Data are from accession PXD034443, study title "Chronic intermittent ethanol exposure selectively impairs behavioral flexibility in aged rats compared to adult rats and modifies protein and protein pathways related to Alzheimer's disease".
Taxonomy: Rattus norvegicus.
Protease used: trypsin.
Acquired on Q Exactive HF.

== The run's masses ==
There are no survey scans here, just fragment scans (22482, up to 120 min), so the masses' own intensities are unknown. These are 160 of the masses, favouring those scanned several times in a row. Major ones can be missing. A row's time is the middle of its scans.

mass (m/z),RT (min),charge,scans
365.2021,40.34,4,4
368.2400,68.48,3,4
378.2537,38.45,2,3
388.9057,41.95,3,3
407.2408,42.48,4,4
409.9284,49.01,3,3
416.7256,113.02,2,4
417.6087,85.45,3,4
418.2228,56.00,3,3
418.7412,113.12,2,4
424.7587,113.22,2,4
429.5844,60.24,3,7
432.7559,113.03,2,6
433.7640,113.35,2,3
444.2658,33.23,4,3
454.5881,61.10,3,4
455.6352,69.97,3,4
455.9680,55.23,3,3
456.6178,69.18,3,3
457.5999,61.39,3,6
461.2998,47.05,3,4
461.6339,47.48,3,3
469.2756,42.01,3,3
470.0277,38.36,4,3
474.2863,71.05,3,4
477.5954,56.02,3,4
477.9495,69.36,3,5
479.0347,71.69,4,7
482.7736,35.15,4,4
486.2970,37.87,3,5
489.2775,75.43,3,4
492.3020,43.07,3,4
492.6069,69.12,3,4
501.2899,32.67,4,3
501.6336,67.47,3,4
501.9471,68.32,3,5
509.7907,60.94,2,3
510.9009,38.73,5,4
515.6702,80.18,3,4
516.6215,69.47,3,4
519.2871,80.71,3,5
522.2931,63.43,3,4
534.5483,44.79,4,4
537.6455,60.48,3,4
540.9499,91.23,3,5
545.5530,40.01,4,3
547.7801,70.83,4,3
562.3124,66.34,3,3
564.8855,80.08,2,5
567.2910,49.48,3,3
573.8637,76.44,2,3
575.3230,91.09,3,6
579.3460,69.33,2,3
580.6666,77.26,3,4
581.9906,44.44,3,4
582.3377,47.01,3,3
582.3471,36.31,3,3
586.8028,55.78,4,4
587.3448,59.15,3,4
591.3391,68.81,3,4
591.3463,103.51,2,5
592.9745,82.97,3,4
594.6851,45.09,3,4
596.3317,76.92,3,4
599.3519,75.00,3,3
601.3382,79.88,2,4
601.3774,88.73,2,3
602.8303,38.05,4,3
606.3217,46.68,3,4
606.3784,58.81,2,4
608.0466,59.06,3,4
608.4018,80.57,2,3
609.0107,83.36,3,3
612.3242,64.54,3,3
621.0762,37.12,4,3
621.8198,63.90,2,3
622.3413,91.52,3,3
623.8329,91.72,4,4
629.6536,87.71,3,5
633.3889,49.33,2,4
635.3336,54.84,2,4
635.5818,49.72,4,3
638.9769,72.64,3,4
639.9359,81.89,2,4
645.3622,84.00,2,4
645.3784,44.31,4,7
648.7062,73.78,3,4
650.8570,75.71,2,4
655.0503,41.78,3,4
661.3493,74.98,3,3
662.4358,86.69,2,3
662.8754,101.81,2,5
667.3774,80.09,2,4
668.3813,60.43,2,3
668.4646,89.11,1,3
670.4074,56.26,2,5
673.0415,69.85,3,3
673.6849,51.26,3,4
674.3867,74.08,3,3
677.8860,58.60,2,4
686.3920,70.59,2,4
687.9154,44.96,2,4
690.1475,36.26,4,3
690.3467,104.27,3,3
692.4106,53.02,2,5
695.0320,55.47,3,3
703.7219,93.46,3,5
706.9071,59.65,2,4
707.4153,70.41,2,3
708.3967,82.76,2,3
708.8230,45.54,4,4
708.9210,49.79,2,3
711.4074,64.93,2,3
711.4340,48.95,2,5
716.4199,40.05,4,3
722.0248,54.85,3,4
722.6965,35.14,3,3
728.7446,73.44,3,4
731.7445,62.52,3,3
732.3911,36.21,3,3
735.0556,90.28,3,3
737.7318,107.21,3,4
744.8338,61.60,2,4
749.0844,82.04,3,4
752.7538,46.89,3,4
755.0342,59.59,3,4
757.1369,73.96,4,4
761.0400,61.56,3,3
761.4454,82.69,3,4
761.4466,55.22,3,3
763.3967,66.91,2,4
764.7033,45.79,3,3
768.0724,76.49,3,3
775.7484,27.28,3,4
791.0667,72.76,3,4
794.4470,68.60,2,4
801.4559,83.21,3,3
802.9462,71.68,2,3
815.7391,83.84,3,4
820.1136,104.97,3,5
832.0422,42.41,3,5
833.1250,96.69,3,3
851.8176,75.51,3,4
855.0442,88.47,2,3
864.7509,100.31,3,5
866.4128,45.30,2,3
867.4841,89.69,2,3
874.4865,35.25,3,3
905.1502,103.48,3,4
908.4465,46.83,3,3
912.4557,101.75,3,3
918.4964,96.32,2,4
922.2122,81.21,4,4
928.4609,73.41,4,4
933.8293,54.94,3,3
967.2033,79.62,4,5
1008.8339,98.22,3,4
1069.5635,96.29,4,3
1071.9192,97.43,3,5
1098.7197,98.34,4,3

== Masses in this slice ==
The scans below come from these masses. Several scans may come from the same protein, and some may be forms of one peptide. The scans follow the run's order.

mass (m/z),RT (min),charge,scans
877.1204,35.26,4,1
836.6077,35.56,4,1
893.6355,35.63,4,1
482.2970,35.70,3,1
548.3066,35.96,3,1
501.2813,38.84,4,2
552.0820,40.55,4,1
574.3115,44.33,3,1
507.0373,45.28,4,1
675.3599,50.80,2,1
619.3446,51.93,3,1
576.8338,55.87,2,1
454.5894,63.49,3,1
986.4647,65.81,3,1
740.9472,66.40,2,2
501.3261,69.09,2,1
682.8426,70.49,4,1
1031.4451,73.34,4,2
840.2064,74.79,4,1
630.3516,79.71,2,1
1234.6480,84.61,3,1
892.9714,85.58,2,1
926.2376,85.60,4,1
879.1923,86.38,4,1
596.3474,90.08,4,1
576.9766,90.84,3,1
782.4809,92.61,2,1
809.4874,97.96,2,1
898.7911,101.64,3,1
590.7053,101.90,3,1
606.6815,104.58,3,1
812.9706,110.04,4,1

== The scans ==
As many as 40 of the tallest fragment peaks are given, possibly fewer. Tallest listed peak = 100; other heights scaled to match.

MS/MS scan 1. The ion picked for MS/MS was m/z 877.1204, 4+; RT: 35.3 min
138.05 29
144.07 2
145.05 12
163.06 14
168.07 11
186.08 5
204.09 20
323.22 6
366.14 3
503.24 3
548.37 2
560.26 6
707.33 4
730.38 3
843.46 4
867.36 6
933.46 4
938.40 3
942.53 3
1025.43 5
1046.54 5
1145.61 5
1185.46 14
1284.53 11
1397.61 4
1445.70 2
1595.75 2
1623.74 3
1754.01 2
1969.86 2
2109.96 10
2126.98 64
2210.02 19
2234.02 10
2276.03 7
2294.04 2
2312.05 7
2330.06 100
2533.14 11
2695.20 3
First choice: (+304.21)-N(+1378.48)SSHLVC(+57.02)SAC(+57.02)FGPC(+57.02)AR
How sure: 90%
Other contenders: none
Identified fragments: {"138.05": "HexNAc fragment", "144.07": "HexNAc fragment", "168.07": "HexNAc-2H2O", "186.08": "HexNAc-H2O", "204.09": "HexNAc", "366.14": "HexHexNAc", "503.24": "y4", "560.26": "y5", "707.33": "y6", "730.38": "b4", "843.46": "b5", "867.36": "y7", "938.40": "y8", "942.53": "b6", "1025.43": "y9", "1185.46": "y10", "1284.53": "y11", "1397.61": "y12", "2126.98": "Y0", "2330.06": "Y1", "2533.14": "Y2", "2695.20": "Y3"}

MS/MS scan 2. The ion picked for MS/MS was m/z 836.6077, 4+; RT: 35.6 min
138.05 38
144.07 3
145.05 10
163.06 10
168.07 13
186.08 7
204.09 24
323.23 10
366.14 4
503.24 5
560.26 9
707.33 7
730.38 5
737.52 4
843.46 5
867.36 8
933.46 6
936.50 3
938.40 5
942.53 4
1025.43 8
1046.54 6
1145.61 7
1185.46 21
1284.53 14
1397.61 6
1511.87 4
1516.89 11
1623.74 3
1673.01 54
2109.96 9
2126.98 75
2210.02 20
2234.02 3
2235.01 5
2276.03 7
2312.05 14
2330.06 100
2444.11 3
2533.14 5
First choice: (+304.21)-N(+1216.42)SSHLVC(+57.02)SAC(+57.02)FGPC(+57.02)AR
How sure: 90%
Other contenders: none
Identified fragments: {"138.05": "HexNAc fragment", "144.07": "HexNAc fragment", "168.07": "HexNAc-2H2O", "186.08": "HexNAc-H2O", "204.09": "HexNAc", "366.14": "HexHexNAc", "503.24": "y4", "560.26": "y5", "707.33": "y6", "730.38": "b4", "843.46": "b5", "867.36": "y7", "938.40": "y8", "942.53": "b6", "1025.43": "y9", "1185.46": "y10", "1284.53": "y11", "1397.61": "y12", "2126.98": "Y0", "2330.06": "Y1", "2533.14": "Y2"}

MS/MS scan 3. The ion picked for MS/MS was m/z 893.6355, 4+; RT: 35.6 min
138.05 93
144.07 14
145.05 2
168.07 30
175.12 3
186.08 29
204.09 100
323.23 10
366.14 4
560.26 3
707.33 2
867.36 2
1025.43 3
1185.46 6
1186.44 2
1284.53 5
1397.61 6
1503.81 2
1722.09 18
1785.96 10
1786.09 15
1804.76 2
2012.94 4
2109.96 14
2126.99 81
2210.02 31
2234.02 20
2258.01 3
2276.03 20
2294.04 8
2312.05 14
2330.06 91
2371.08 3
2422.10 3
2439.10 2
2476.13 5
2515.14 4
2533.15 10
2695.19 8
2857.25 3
First choice: (+304.21)-N(+1444.53)SSHLVC(+57.02)SAC(+57.02)FGPC(+57.02)AR
How sure: 90%
Other contenders: none
Identified fragments: {"138.05": "HexNAc fragment", "144.07": "HexNAc fragment", "168.07": "HexNAc-2H2O", "175.12": "y1", "186.08": "HexNAc-H2O", "204.09": "HexNAc", "366.14": "HexHexNAc", "560.26": "y5", "707.33": "y6", "867.36": "y7", "1025.43": "y9", "1185.46": "y10", "1284.53": "y11", "1397.61": "y12", "2126.99": "Y0", "2330.06": "Y1", "2476.13": "Y1+Fuc", "2533.15": "Y2", "2695.19": "Y3", "2857.25": "Y4"}

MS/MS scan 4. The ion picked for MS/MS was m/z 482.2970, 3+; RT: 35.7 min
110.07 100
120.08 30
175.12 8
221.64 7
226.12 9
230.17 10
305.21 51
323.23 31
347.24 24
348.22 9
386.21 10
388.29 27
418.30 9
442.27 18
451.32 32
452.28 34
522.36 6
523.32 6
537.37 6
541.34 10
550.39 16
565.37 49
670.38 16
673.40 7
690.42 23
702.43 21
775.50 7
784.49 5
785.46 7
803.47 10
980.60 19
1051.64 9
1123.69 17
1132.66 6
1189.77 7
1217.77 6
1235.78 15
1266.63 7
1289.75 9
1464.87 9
First choice: (+304.21)-HVEPQVK(+304.21)
How sure: 99%
Other contenders: none
Identified fragments: {"110.07": "imm(H)", "221.64": "b1^2", "305.21": "intact tag", "442.27": "b1", "451.32": "y1", "541.34": "b2", "550.39": "y2", "670.38": "b3", "775.50": "y4"}

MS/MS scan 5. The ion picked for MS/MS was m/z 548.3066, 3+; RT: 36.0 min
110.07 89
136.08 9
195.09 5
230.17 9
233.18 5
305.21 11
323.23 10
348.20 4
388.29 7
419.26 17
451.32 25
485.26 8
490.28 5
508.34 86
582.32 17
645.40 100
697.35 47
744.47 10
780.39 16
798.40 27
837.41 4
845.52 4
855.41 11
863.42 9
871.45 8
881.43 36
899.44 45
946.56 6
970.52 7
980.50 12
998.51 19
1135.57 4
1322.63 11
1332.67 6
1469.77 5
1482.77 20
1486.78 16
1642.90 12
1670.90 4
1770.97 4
First choice: (+304.21)-NYDTTVHGK(+304.21)
How sure: 99%
Other contenders: none
Identified fragments: {"110.07": "imm(H)", "136.08": "imm(Y)", "195.09": "HG internal", "305.21": "intact tag", "419.26": "b1", "451.32": "y1", "508.34": "y2", "582.32": "b2", "645.40": "y3", "697.35": "b3", "744.47": "y4", "780.39": "b4-18", "798.40": "b4", "845.52": "y5", "871.45": "a5", "881.43": "b5-18", "899.44": "b5", "946.56": "y6", "970.52": "a6", "980.50": "b6-18", "998.51": "b6", "1135.57": "b7", "1642.90": "parent"}

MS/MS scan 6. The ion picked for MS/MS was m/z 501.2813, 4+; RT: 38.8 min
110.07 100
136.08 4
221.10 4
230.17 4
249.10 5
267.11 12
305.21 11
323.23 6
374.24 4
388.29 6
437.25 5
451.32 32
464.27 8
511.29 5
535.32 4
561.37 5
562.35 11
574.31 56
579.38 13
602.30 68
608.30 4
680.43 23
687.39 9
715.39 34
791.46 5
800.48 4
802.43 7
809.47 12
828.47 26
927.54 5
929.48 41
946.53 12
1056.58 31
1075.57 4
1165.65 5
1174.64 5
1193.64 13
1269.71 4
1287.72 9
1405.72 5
First choice: (+304.21)-C(+57.02)HLLVEHETQK(+304.21)
How sure: 99%
Other contenders: none
Identified fragments: {"110.07": "imm(H)", "249.10": "EH-18 internal", "267.11": "EH internal", "305.21": "intact tag", "437.25": "a1", "451.32": "y1", "464.27": "b5^2", "561.37": "y2-18", "562.35": "y2-17", "574.31": "a2", "579.38": "y2", "602.30": "b2", "680.43": "y3", "687.39": "a3", "715.39": "b3", "791.46": "y4-18", "800.48": "a4", "809.47": "y4", "828.47": "b4", "927.54": "b5", "946.53": "y5", "1056.58": "b6", "1075.57": "y6", "1165.65": "a7", "1174.64": "y7", "1193.64": "b7", "1269.71": "y8-18", "1287.72": "y8", "1405.72": "b9-18"}

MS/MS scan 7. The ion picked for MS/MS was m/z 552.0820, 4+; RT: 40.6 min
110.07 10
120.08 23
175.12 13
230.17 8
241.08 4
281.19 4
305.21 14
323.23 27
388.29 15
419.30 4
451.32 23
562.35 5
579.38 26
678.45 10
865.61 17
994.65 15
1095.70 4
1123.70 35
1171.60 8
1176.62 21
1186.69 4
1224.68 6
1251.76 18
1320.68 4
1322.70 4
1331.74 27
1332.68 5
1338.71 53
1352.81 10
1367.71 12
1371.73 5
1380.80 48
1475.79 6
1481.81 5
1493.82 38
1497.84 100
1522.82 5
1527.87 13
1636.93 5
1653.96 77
First choice: K(+304.21)K(+304.21)EEQEFVQK(+304.21)
How sure: 99%
Other contenders: none
Identified fragments: {"120.08": "imm(F)", "305.21": "intact tag", "451.32": "y1", "562.35": "b4^2", "579.38": "y2", "678.45": "y3", "865.61": "b2", "994.65": "b3", "1095.70": "a4", "1123.70": "b4", "1251.76": "b5", "1322.70": "y8-18", "1352.81": "a6", "1380.80": "b6", "1527.87": "b7"}

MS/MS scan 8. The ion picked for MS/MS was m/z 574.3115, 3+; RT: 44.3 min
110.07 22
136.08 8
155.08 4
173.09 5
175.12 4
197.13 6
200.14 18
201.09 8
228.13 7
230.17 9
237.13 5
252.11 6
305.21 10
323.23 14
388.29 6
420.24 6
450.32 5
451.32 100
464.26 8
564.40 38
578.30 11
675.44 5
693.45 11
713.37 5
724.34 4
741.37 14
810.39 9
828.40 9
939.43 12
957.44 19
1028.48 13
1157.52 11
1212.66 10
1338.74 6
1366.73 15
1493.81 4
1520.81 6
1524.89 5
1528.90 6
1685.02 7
First choice: NIVHNYSEAEIK(+304.21)
How sure: 99%
Other contenders: none
Identified fragments: {"110.07": "imm(H)", "136.08": "imm(Y)", "173.09": "EA-28 internal", "200.14": "a2", "201.09": "EA internal", "228.13": "b2", "237.13": "VH internal", "252.11": "HN internal", "305.21": "intact tag", "451.32": "y1", "464.26": "b4", "564.40": "y2", "578.30": "b5", "675.44": "y3-18", "693.45": "y3", "713.37": "a6", "724.34": "b6-17", "741.37": "b6", "810.39": "b7-18", "828.40": "b7", "939.43": "b8-18", "957.44": "b8", "1028.48": "b9", "1157.52": "b10"}

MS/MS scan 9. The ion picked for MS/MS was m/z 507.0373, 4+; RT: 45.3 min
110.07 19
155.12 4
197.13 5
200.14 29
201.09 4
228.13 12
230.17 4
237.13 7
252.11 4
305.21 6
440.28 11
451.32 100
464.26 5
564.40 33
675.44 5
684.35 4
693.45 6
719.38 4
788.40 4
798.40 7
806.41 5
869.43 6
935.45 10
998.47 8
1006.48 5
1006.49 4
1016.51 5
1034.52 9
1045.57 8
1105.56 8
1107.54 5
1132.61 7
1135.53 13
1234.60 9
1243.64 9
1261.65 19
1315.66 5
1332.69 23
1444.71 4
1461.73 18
Compared with scan 8, this peptide measures about 304.21 Da heavier. Recurring here: scan 8's y1, y2 and y3. Shifted by that mass: that scan's b6 to 1045.57, b7 to 1132.61, b8 to 1261.65, b9 to 1332.69, b10 to 1461.73.
First choice: (+304.21)-NIVHNYSEAEIK(+304.21)
How sure: 99%
Other contenders: none
Identified fragments: {"110.07": "imm(H)", "201.09": "EA internal", "237.13": "VH internal", "252.11": "HN internal", "305.21": "intact tag", "451.32": "y1", "464.26": "IVHN internal", "564.40": "y2", "675.44": "y3-18", "693.45": "y3", "1045.57": "b6", "1132.61": "b7", "1243.64": "b8-18", "1261.65": "b8", "1315.66": "b9-17", "1332.69": "b9", "1444.71": "b10-17", "1461.73": "b10"}

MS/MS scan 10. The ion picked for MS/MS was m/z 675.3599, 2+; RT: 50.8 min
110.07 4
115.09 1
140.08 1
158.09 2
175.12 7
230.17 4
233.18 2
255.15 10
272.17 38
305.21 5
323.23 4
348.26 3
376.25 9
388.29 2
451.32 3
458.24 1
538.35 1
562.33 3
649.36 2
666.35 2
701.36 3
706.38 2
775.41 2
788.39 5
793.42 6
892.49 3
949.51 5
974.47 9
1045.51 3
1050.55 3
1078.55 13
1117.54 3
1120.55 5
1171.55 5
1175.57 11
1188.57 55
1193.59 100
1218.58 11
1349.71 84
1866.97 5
First choice: (+304.21)-AWSGSVGEPR
How sure: 99%
Other contenders: none
Identified fragments: {"158.09": "y1-17", "175.12": "y1", "255.15": "y2-17", "272.17": "y2", "305.21": "intact tag", "348.26": "a1", "376.25": "b1", "458.24": "y4", "562.33": "b2", "649.36": "b3", "666.35": "parent-18^2", "701.36": "y7", "706.38": "b4", "775.41": "b5-18", "788.39": "y8", "793.42": "b5", "892.49": "b6", "949.51": "b7", "974.47": "y9", "1050.55": "a8", "1078.55": "b8", "1349.71": "parent"}

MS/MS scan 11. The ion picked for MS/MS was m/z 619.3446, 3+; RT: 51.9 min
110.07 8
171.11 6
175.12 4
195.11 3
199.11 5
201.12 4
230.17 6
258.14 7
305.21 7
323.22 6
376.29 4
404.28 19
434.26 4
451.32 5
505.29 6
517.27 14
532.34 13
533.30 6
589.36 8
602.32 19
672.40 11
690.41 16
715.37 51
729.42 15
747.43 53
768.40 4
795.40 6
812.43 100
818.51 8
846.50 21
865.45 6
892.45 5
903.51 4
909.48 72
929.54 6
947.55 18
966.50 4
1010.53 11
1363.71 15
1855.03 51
First choice: (+304.21)-VQGTGVTPPPTPSGTR
How sure: 99%
Other contenders: none
Identified fragments: {"171.11": "TP-28 internal", "175.12": "y1", "195.11": "PP internal", "199.11": "TP internal", "201.12": "VT internal", "305.21": "intact tag", "376.29": "a1", "404.28": "b1", "517.27": "y5", "532.34": "b2", "589.36": "b3", "672.40": "b4-18", "690.41": "b4", "715.37": "y7", "729.42": "b5-18", "747.43": "b5", "795.40": "y8-17", "812.43": "y8", "818.51": "a6", "846.50": "b6", "892.45": "y9-17", "909.48": "y9", "929.54": "b7-18", "947.55": "b7", "1010.53": "y10"}

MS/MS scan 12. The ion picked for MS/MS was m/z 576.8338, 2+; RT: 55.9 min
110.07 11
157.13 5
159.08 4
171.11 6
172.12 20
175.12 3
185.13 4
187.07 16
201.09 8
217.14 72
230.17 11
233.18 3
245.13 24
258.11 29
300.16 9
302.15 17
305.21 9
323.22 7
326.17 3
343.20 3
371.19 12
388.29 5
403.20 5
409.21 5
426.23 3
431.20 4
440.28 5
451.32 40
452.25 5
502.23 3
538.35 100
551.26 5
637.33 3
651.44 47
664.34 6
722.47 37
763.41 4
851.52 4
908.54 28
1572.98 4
First choice: MLGEALSK(+304.21)
How sure: 99%
Other contenders: none
Identified fragments: {"157.13": "AL-28 internal", "159.08": "GE-28 internal", "171.11": "LG internal", "185.13": "AL internal", "187.07": "GE internal", "201.09": "EA internal", "217.14": "a2", "245.13": "b2", "258.11": "GEA internal", "300.16": "LGE internal", "302.15": "b3", "305.21": "intact tag", "371.19": "LGEA internal", "403.20": "a4", "431.20": "b4", "451.32": "y1", "502.23": "b5", "538.35": "y2", "651.44": "y3", "722.47": "y4", "851.52": "y5", "908.54": "y6"}

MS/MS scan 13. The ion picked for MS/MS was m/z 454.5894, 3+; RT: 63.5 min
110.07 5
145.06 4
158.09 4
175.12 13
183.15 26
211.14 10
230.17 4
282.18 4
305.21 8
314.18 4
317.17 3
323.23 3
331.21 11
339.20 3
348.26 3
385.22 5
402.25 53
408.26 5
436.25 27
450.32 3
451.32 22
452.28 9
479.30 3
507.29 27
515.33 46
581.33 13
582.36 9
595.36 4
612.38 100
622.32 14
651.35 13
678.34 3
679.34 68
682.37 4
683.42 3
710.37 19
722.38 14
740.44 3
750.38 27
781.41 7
First choice: (+304.21)-MADGAPLAGVR
How sure: 99%
Other contenders: none
Identified fragments: {"158.09": "y1-17", "175.12": "y1", "183.15": "PL-28 internal", "211.14": "PL internal", "282.18": "APL internal", "305.21": "intact tag", "314.18": "y3-17", "331.21": "y3", "339.20": "GAPL internal", "385.22": "y4-17", "402.25": "y4", "408.26": "a1", "436.25": "b1", "479.30": "a2", "507.29": "b2", "515.33": "y5", "595.36": "y6-17", "612.38": "y6", "622.32": "b3", "651.35": "a4", "679.34": "b4", "683.42": "y7", "722.38": "a5", "740.44": "y8", "750.38": "b5"}

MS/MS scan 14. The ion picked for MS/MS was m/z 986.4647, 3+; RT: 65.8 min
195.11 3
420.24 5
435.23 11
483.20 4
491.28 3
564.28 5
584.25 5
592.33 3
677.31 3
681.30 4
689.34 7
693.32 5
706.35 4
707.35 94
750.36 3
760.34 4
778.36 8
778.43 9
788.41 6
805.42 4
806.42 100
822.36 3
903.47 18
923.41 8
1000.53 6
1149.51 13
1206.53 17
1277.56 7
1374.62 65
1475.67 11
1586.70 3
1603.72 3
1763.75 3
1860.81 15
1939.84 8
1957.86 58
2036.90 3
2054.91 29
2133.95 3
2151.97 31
First choice: (+304.21)-DATDVPPPPC(+57.02)QTPAGPETEEEPYR
How sure: 99%
Other contenders: none
Identified fragments: {"195.11": "PP internal", "420.24": "b1", "435.23": "y3", "483.20": "PPC(+57.02)Q internal", "491.28": "b2", "564.28": "y4", "584.25": "PPC(+57.02)QT internal", "592.33": "b3", "677.31": "PPPPC(+57.02)Q internal", "681.30": "PPPC(+57.02)QT internal", "689.34": "b4-18", "693.32": "y5", "707.35": "b4", "778.43": "a5", "788.41": "b5-18", "806.42": "b5", "822.36": "y6", "903.47": "b6", "923.41": "y7", "1000.53": "b7", "1149.51": "y9", "1206.53": "y10", "1277.56": "y11", "1374.62": "y12", "1475.67": "y13", "1586.70": "y14-17", "1603.72": "y14", "1763.75": "y15", "1860.81": "y16", "1939.84": "y17-18", "1957.86": "y17", "2036.90": "y18-18", "2054.91": "y18", "2133.95": "y19-18", "2151.97": "y19"}

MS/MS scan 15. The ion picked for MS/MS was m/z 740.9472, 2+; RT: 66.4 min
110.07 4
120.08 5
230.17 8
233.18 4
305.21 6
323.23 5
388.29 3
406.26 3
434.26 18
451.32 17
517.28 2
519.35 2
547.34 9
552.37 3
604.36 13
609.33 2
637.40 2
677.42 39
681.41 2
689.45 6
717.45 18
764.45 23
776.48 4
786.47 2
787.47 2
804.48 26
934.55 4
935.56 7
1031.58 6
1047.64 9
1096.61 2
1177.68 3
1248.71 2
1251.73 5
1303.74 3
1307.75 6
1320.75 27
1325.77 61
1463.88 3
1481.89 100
First choice: (+304.21)-ELGLSPEK(+304.21)
How sure: 99%
Other contenders: none
Identified fragments: {"305.21": "intact tag", "406.26": "a1", "434.26": "b1", "451.32": "y1", "519.35": "a2", "547.34": "b2", "604.36": "b3", "677.42": "y3", "689.45": "a4", "717.45": "b4", "764.45": "y4", "776.48": "a5", "786.47": "b5-18", "804.48": "b5", "934.55": "y6", "1047.64": "y7"}

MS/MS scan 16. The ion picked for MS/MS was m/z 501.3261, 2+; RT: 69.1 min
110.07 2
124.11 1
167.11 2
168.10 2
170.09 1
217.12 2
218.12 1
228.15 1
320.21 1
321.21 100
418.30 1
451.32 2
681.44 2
First choice: unidentified

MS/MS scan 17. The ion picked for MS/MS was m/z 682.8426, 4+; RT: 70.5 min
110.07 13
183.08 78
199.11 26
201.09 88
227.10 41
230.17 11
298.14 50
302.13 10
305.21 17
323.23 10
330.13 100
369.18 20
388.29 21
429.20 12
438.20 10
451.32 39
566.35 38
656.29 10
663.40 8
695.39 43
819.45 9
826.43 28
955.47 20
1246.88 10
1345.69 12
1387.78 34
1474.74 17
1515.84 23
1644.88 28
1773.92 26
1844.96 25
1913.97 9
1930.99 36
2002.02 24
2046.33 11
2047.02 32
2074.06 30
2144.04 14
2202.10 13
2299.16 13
First choice: (+42.01)-SAEVPEAASAEEQK(+304.21)EMEDK(+304.21)
How sure: 99%
Other contenders: none
Identified fragments: {"183.08": "b2-18", "199.11": "PE-28 internal", "201.09": "b2", "227.10": "PE internal", "298.14": "PEA internal", "302.13": "a3", "305.21": "intact tag", "330.13": "b3", "369.18": "PEAA internal", "429.20": "b4", "451.32": "y1", "566.35": "y2", "695.39": "y3", "819.45": "EEQK(+304.21) internal", "826.43": "y4", "955.47": "y5", "1387.78": "y6", "1515.84": "y7", "1644.88": "y8", "1773.92": "y9", "1844.96": "y10", "1913.97": "y11-18", "2074.06": "y13"}

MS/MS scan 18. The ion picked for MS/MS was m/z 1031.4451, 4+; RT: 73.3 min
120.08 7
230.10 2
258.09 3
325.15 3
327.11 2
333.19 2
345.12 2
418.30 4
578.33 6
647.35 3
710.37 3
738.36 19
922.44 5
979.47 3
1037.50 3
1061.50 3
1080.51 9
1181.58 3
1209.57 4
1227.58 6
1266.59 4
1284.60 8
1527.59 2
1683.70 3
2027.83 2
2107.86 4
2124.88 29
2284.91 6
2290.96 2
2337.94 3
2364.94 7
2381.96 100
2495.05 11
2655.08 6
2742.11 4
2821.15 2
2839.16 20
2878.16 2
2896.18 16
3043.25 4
First choice: (+304.21)-LC(+57.02)C(+57.02)PSGTFGPSC(+57.02)LPC(+57.02)PGGTERPC(+57.02)GGYGQC(+57.02)EGEGTR
How sure: 99%
Other contenders: none
Identified fragments: {"120.08": "imm(F)", "230.10": "C(+57.02)P-28 internal", "258.09": "C(+57.02)P internal", "327.11": "C(+57.02)PS-18 internal", "333.19": "y3", "345.12": "C(+57.02)PS internal", "418.30": "b1", "578.33": "b2", "710.37": "a3", "738.36": "b3", "922.44": "b5", "979.47": "b6", "1080.51": "b7", "1209.57": "b8-18", "1227.58": "b8", "1266.59": "b9-18", "1284.60": "b9", "1527.59": "y14", "1683.70": "y15", "2027.83": "y19", "2107.86": "y20-17", "2124.88": "y20", "2284.91": "y21", "2364.94": "y22-17", "2381.96": "y22", "2495.05": "y23", "2655.08": "y24", "2742.11": "y25", "2821.15": "y26-18", "2839.16": "y26", "2878.16": "y27-18", "2896.18": "y27", "3043.25": "y28"}

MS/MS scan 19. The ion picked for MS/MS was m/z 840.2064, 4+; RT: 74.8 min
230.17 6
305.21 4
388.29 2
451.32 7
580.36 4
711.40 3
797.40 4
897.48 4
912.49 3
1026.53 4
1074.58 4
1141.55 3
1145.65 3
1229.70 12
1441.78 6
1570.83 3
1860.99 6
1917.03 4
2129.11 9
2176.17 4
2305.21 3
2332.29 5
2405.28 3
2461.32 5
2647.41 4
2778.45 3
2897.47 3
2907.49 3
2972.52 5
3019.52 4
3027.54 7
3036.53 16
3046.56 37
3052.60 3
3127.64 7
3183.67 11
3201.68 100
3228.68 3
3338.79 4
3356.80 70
First choice: unidentified

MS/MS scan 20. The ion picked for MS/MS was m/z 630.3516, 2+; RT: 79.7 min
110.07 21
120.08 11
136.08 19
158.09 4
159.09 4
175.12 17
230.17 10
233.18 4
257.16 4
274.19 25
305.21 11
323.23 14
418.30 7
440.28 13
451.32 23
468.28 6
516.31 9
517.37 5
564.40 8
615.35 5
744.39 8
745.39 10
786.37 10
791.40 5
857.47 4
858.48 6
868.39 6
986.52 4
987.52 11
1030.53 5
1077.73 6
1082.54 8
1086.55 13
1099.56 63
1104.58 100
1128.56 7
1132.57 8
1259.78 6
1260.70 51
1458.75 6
First choice: (+304.21)-YFELEVR
How sure: 99%
Other contenders: none
Identified fragments: {"120.08": "imm(F)", "136.08": "imm(Y)", "158.09": "y1-17", "175.12": "y1", "257.16": "y2-17", "274.19": "y2", "305.21": "intact tag", "440.28": "a1", "468.28": "b1", "516.31": "y4", "615.35": "b2", "744.39": "b3", "857.47": "b4", "986.52": "b5"}

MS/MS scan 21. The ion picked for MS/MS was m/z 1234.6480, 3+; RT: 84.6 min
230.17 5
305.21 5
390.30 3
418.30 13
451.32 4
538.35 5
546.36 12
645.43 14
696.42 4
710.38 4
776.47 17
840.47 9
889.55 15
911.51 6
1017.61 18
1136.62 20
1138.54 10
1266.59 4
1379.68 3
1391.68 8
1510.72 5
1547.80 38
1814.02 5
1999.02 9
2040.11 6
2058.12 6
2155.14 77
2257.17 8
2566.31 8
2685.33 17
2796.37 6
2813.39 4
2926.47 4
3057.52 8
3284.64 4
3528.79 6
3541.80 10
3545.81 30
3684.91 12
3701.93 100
First choice: (+304.21)-LQVMIQPSEDIVRPEN(+0.98)GPEQPQAGSSASK(+304.21)
How sure: 95%
Other contenders: none
Identified fragments: {"305.21": "intact tag", "390.30": "a1", "418.30": "b1", "451.32": "y1", "538.35": "y2", "546.36": "b2", "645.43": "b3", "696.42": "y4", "776.47": "b4", "840.47": "y6", "889.55": "b5", "911.51": "y7", "1017.61": "b6", "1136.62": "y9", "1547.80": "y13", "1814.02": "b13", "2040.11": "b15", "2155.14": "b16", "2257.17": "y19", "2566.31": "b20", "2685.33": "y23", "2796.37": "y24-17", "2813.39": "y24", "2926.47": "y25", "3057.52": "y26", "3284.64": "y28", "3701.93": "parent"}

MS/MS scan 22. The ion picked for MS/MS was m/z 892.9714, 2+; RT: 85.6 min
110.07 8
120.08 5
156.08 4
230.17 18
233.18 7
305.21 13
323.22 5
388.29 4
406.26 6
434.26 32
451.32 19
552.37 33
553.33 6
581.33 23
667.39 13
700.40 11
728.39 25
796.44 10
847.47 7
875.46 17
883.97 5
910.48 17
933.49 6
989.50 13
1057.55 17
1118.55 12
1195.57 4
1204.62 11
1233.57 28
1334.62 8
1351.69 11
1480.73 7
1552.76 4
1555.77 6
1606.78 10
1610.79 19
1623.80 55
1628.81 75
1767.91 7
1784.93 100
First choice: (+304.21)-EFFFNEDTK(+304.21)
How sure: 99%
Other contenders: none
Identified fragments: {"120.08": "imm(F)", "305.21": "intact tag", "406.26": "a1", "434.26": "b1", "451.32": "y1", "552.37": "y2", "553.33": "a2", "581.33": "b2", "667.39": "y3", "700.40": "a3", "728.39": "b3", "796.44": "y4", "847.47": "a4", "875.46": "b4", "883.97": "parent-18^2", "910.48": "y5", "989.50": "b5", "1057.55": "y6", "1118.55": "b6", "1204.62": "y7", "1233.57": "b7", "1334.62": "b8", "1351.69": "y8", "1784.93": "parent"}

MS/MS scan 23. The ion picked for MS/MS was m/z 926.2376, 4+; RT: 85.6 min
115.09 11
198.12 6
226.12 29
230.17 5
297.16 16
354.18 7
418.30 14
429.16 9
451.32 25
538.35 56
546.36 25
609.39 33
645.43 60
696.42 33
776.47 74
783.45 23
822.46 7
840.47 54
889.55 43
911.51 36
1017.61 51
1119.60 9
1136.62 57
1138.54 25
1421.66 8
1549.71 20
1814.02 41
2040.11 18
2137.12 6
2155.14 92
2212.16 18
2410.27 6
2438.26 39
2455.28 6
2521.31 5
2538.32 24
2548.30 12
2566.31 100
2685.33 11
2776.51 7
Same neutral mass as scan 21, at another charge. Shared peaks include scan 21's b20, y1, y2, y4, y6, y7, y9 and y23.
First choice: (+304.21)-LQVMIQPSEDIVRPEN(+0.98)GPEQPQAGSSASK(+304.21)
How sure: 90%
Other contenders: none
Identified fragments: {"198.12": "QP-28 internal", "226.12": "QP internal", "297.16": "PQA internal", "354.18": "QPQ internal", "418.30": "b1", "429.16": "PSED internal", "451.32": "y1", "538.35": "y2", "546.36": "b2", "609.39": "y3", "645.43": "b3", "696.42": "y4", "776.47": "b4", "783.45": "y5", "822.46": "y6-18", "840.47": "y6", "889.55": "b5", "911.51": "y7", "1017.61": "b6", "1119.60": "y9-17", "1136.62": "y9", "1814.02": "b13", "2040.11": "b15", "2137.12": "b16-18", "2155.14": "b16", "2212.16": "b17", "2410.27": "a19", "2438.26": "b19", "2538.32": "a20", "2548.30": "b20-18", "2566.31": "b20", "2685.33": "y23"}

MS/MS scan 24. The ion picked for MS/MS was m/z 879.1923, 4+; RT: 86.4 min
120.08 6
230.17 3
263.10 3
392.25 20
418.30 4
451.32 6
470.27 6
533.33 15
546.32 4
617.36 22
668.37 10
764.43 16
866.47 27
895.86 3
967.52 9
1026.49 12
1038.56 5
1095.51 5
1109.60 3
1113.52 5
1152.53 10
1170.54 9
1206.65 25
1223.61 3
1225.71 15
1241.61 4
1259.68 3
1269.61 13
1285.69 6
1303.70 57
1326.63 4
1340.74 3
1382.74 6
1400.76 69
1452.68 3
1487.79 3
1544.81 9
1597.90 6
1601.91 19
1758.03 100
First choice: (+304.21)-SPGAFDM(+15.99)SGVGGSLAESVGSPPPAATPTPTPPTR
How sure: 99%
Other contenders: none
Identified fragments: {"120.08": "imm(F)", "263.10": "FD internal", "392.25": "b1", "470.27": "y4", "546.32": "b3", "617.36": "b4", "668.37": "y6", "764.43": "b5", "866.47": "y8", "967.52": "y9", "1026.49": "b7", "1038.56": "y10", "1095.51": "b8-18", "1109.60": "y11", "1113.52": "b8", "1152.53": "b9-18", "1170.54": "b9", "1206.65": "y12", "1241.61": "a10", "1269.61": "b10", "1285.69": "y13-18", "1303.70": "y13", "1326.63": "b11", "1382.74": "y14-18", "1400.76": "y14", "1452.68": "b13-18", "1487.79": "y15", "1544.81": "y16"}

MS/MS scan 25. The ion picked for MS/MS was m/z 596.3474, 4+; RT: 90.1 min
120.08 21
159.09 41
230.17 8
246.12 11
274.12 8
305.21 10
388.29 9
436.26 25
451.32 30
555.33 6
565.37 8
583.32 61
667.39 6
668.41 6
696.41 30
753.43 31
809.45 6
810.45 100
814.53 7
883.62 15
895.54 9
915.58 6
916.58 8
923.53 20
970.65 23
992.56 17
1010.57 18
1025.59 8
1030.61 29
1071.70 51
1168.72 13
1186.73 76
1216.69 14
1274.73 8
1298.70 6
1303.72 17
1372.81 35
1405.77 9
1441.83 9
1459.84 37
First choice: (+304.21)-MFIGGLSWDTSK(+304.21)K(+304.21)
How sure: 99%
Other contenders: none
Identified fragments: {"120.08": "imm(F)", "159.09": "imm(W)", "246.12": "SW-28 internal", "274.12": "SW internal", "305.21": "intact tag", "436.26": "b1", "451.32": "y1", "555.33": "a2", "583.32": "b2", "668.41": "a3", "696.41": "b3", "753.43": "b4", "810.45": "b5", "883.62": "y2", "895.54": "a6", "923.53": "b6", "970.65": "y3", "992.56": "b7-18", "1010.57": "b7", "1071.70": "y4", "1168.72": "y5-18", "1186.73": "y5", "1372.81": "y6", "1441.83": "y7-18", "1459.84": "y7"}

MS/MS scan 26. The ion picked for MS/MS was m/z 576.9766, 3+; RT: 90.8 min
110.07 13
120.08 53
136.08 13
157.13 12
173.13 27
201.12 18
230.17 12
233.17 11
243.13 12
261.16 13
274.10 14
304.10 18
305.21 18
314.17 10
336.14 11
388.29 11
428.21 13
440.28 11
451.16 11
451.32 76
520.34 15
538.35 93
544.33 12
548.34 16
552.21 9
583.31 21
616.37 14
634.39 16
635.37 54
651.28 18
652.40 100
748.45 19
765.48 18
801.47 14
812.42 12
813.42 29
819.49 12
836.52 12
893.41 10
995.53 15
First choice: VTDGMFLEALNSK(+304.21)
How sure: 99%
Other contenders: none
Identified fragments: {"120.08": "imm(F)", "173.13": "a2", "201.12": "b2", "233.17": "FL-28 internal", "243.13": "LE internal", "261.16": "FL internal", "274.10": "TDG internal", "304.10": "DGM internal", "305.21": "intact tag", "314.17": "LEA internal", "336.14": "GMF internal", "428.21": "EALN internal", "451.16": "DGMF internal", "451.32": "y1", "520.34": "y2-18", "538.35": "y2", "634.39": "y3-18", "635.37": "y3-17", "651.28": "b6", "652.40": "y3", "748.45": "y4-17", "765.48": "y4", "819.49": "y5-17", "836.52": "y5", "893.41": "b8"}

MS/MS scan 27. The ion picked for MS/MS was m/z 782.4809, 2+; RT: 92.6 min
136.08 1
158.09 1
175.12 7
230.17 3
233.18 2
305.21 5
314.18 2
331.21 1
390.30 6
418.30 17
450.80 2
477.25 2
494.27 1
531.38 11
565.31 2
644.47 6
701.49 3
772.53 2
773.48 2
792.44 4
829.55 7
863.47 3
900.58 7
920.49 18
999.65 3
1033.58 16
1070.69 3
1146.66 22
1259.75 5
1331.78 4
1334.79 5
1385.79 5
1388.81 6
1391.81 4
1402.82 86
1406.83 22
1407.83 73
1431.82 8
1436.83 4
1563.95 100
First choice: (+304.21)-LLLGAGAVAYGVR
How sure: 99%
Other contenders: none
Identified fragments: {"136.08": "imm(Y)", "158.09": "y1-17", "175.12": "y1", "305.21": "intact tag", "314.18": "y3-17", "331.21": "y3", "390.30": "a1", "418.30": "b1", "477.25": "y4-17", "494.27": "y4", "531.38": "b2", "565.31": "y5", "644.47": "b3", "701.49": "b4", "772.53": "b5", "773.48": "parent-18^2", "792.44": "y8", "829.55": "b6", "863.47": "y9", "900.58": "b7", "920.49": "y10", "999.65": "b8", "1033.58": "y11", "1070.69": "b9", "1146.66": "y12", "1563.95": "parent"}

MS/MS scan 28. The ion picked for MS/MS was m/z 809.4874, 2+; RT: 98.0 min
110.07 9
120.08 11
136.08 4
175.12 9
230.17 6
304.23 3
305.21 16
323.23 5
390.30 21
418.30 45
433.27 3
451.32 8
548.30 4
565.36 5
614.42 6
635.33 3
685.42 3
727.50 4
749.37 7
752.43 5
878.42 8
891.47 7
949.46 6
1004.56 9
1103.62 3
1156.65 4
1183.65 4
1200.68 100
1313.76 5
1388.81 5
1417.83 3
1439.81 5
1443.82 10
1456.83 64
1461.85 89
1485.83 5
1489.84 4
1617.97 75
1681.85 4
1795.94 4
First choice: (+304.21)-LPVLTC(+57.02)TLQLR
How sure: 99%
Other contenders: none
Identified fragments: {"175.12": "y1", "305.21": "intact tag", "390.30": "a1", "418.30": "b1", "614.42": "b3", "727.50": "b4", "891.47": "y7", "1004.56": "y8", "1103.62": "y9", "1183.65": "y10-17", "1200.68": "y10", "1617.97": "parent"}

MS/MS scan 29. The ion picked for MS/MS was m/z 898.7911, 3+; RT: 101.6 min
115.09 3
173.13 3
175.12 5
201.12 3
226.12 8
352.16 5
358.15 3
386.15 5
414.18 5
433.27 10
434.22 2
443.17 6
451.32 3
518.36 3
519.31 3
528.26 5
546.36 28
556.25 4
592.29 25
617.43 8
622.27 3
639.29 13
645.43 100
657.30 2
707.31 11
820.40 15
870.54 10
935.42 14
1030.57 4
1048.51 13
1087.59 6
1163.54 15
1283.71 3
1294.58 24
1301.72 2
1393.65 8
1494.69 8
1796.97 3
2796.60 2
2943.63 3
First choice: (+304.21)-QLVPQC(+57.02)GLTVMDLDIDGTC(+57.02)VR
How sure: 99%
Other contenders: none
Identified fragments: {"173.13": "TV-28 internal", "175.12": "y1", "201.12": "TV internal", "226.12": "PQ internal", "386.15": "PQC(+57.02) internal", "433.27": "b1", "434.22": "y3", "443.17": "PQC(+57.02)G internal", "518.36": "a2", "546.36": "b2", "556.25": "PQC(+57.02)GL internal", "592.29": "y5", "617.43": "a3", "645.43": "b3", "657.30": "PQC(+57.02)GLT internal", "707.31": "y6", "820.40": "y7", "870.54": "b5", "935.42": "y8", "1030.57": "b6", "1048.51": "y9", "1087.59": "b7", "1163.54": "y10", "1283.71": "b9-18", "1294.58": "y11", "1301.72": "b9", "1393.65": "y12", "1494.69": "y13"}

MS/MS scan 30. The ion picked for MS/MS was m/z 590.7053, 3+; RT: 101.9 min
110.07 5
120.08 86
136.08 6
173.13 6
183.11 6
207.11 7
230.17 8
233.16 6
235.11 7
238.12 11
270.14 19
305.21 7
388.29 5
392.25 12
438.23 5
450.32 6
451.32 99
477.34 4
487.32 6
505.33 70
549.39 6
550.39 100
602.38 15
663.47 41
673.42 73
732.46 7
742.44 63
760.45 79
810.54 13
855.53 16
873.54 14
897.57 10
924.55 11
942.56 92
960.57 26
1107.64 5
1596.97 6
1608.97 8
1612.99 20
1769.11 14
First choice: (+304.21)-SLPASLSFLVK(+304.21)
How sure: 99%
Other contenders: none
Identified fragments: {"120.08": "imm(F)", "207.11": "SF-28 internal", "235.11": "SF internal", "305.21": "intact tag", "392.25": "b1", "451.32": "y1", "477.34": "a2", "487.32": "b2-18", "505.33": "b2", "550.39": "y2", "602.38": "b3", "663.47": "y3", "673.42": "b4", "732.46": "a5", "742.44": "b5-18", "760.45": "b5", "810.54": "y4", "855.53": "b6-18", "873.54": "b6", "897.57": "y5", "942.56": "b7-18", "960.57": "b7", "1107.64": "b8"}

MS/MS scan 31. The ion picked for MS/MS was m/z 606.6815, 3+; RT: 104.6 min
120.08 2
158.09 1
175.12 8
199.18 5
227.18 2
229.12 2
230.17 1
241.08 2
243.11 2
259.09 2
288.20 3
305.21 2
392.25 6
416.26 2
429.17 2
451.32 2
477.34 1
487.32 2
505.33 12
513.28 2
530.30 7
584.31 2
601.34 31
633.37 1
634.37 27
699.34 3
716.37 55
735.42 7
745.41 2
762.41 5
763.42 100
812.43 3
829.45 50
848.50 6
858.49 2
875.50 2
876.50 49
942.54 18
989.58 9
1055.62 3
First choice: (+304.21)-SLEELLLDANQLR
How sure: 99%
Other contenders: none
Identified fragments: {"158.09": "y1-17", "175.12": "y1", "199.18": "LL-28 internal", "227.18": "LL internal", "229.12": "LD internal", "241.08": "EE-18 internal", "243.11": "NQ internal", "259.09": "EE internal", "288.20": "y2", "305.21": "intact tag", "392.25": "b1", "416.26": "y3", "429.17": "DANQ internal", "477.34": "a2", "487.32": "b2-18", "505.33": "b2", "513.28": "y4-17", "530.30": "y4", "584.31": "y5-17", "601.34": "y5", "634.37": "b3", "699.34": "y6-17", "716.37": "y6", "735.42": "a4", "745.41": "b4-18", "763.42": "b4", "812.43": "y7-17", "829.45": "y7", "848.50": "a5", "858.49": "b5-18", "876.50": "b5", "942.54": "y8", "989.58": "b6", "1055.62": "y9"}

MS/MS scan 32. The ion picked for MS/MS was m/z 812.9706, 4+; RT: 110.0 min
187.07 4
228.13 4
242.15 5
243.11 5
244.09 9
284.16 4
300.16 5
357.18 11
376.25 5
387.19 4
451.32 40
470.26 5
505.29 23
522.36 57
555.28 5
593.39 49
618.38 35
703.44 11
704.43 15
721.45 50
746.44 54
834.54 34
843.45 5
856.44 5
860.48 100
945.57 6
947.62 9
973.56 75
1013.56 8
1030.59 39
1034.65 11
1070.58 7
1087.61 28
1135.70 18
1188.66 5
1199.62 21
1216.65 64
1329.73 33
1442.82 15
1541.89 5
First choice: (+304.21)-AEIQNLGGELIVSALDSVTSLIQAAK(+304.21)
How sure: 99%
Other contenders: none
Identified fragments: {"187.07": "GE internal", "228.13": "NL internal", "242.15": "IQ internal", "243.11": "QN internal", "244.09": "GGE internal", "300.16": "GEL internal", "357.18": "LGGE internal", "376.25": "b1", "387.19": "SALD internal", "451.32": "y1", "505.29": "b2", "522.36": "y2", "593.39": "y3", "618.38": "b3", "703.44": "y4-18", "704.43": "y4-17", "721.45": "y4", "746.44": "b4", "834.54": "y5", "843.45": "b5-17", "860.48": "b5", "945.57": "a6", "947.62": "y6", "973.56": "b6", "1013.56": "b7-17", "1030.59": "b7", "1034.65": "y7", "1070.58": "b8-17", "1087.61": "b8", "1135.70": "y8", "1188.66": "a9", "1199.62": "b9-17", "1216.65": "b9", "1329.73": "b10", "1442.82": "b11", "1541.89": "b12"}

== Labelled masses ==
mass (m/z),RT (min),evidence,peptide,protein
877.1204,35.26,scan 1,(+304.21)-N(+1378.48)SSHLVC(+57.02)SAC(+57.02)FGPC(+57.02)AR,Creld1
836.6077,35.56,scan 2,(+304.21)-N(+1216.42)SSHLVC(+57.02)SAC(+57.02)FGPC(+57.02)AR,Creld1
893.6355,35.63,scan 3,(+304.21)-N(+1444.53)SSHLVC(+57.02)SAC(+57.02)FGPC(+57.02)AR,Creld1
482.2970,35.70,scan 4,(+304.21)-HVEPQVK(+304.21),Dnajc19
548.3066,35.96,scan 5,(+304.21)-NYDTTVHGK(+304.21),Myo1d
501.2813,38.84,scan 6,(+304.21)-C(+57.02)HLLVEHETQK(+304.21),Slk (or a close relative)
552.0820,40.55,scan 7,K(+304.21)K(+304.21)EEQEFVQK(+304.21),Slk
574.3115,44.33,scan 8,NIVHNYSEAEIK(+304.21),Epn1 (or a close relative)
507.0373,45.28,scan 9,(+304.21)-NIVHNYSEAEIK(+304.21),Epn1 (or a close relative)
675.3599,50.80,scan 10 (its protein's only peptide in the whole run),(+304.21)-AWSGSVGEPR,Nat14 (rests on one peptide)
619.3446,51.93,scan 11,(+304.21)-VQGTGVTPPPTPSGTR,Pdxdc1
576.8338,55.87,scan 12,MLGEALSK(+304.21),Phb2
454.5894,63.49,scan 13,(+304.21)-MADGAPLAGVR,Sv2a
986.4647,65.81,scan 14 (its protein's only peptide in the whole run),(+304.21)-DATDVPPPPC(+57.02)QTPAGPETEEEPYR,Mtx1 (rests on one peptide)
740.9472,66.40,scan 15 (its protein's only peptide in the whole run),(+304.21)-ELGLSPEK(+304.21),Acat2 (rests on one peptide)
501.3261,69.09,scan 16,unassigned,-
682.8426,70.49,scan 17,(+42.01)-SAEVPEAASAEEQK(+304.21)EMEDK(+304.21),Arpp19
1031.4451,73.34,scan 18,(+304.21)-LC(+57.02)C(+57.02)PSGTFGPSC(+57.02)LPC(+57.02)PGGTERPC(+57.02)GGYGQC(+57.02)EGEGTR,Creld1
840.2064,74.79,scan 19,unassigned,-
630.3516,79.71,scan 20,(+304.21)-YFELEVR,Scrib
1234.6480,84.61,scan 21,(+304.21)-LQVMIQPSEDIVRPEN(+0.98)GPEQPQAGSSASK(+304.21),Slc6a1
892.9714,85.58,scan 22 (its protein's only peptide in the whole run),(+304.21)-EFFFNEDTK(+304.21),Kcnd3 (rests on one peptide)
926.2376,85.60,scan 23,(+304.21)-LQVMIQPSEDIVRPEN(+0.98)GPEQPQAGSSASK(+304.21),Slc6a1
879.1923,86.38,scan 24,(+304.21)-SPGAFDM(+15.99)SGVGGSLAESVGSPPPAATPTPTPPTR,Epn1
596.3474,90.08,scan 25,(+304.21)-MFIGGLSWDTSK(+304.21)K(+304.21),Hnrnpdl
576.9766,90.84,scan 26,VTDGMFLEALNSK(+304.21),Myo1d
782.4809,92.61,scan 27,(+304.21)-LLLGAGAVAYGVR,Phb2
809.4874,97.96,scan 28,(+304.21)-LPVLTC(+57.02)TLQLR,Pdxdc1
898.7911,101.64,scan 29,(+304.21)-QLVPQC(+57.02)GLTVMDLDIDGTC(+57.02)VR,Pdxdc1
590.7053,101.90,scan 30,(+304.21)-SLPASLSFLVK(+304.21),Scrib
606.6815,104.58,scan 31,(+304.21)-SLEELLLDANQLR,Scrib
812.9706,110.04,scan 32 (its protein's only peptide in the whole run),(+304.21)-AEIQNLGGELIVSALDSVTSLIQAAK(+304.21),Ctnna3 (rests on one peptide)

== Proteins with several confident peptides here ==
- Scans 1, 2, 3 and 18: 2 peptides of Protein disulfide isomerase Creld1 (Creld1, Q4V7F2). These scans cover residues 141-175 and 205-220 of its 420 residues.
- Scans 5 and 26: 2 peptides of Unconventional myosin-Id (Myo1d, Q63357). These scans cover residues 367-375 and 466-478 of its 1006 residues.
- Scans 6 and 7: 2 peptides of STE20-like serine/threonine-protein kinase (Slk, O08815). These scans cover residues 925-934 and 1121-1131 of its 1206 residues. 1 of the peptides could also come from a close relative.
- Scans 8, 9 and 24: 2 peptides of Epsin-1 (Epn1, O88339). These scans cover residues 12-23 and 434-467 of its 575 residues. 1 of the peptides could also come from a close relative.
- Scans 11, 28 and 29: 3 peptides of Pyridoxal-dependent decarboxylase domain-containing protein 1 (Pdxdc1, A0A1W2Q6L1). These scans cover residues 475-495, 523-533 and 718-733 of its 820 residues.
- Scans 12 and 27: 2 peptides of Prohibitin-2 (Phb2, Q5XIH7). These scans cover residues 25-37 and 237-244 of its 299 residues.
- Scans 20, 30 and 31: 3 peptides of Scribble planar cell polarity protein (Scrib, A0ABK0LKA1). These scans cover residues 37-49, 165-175 and 1369-1375 of its 1663 residues.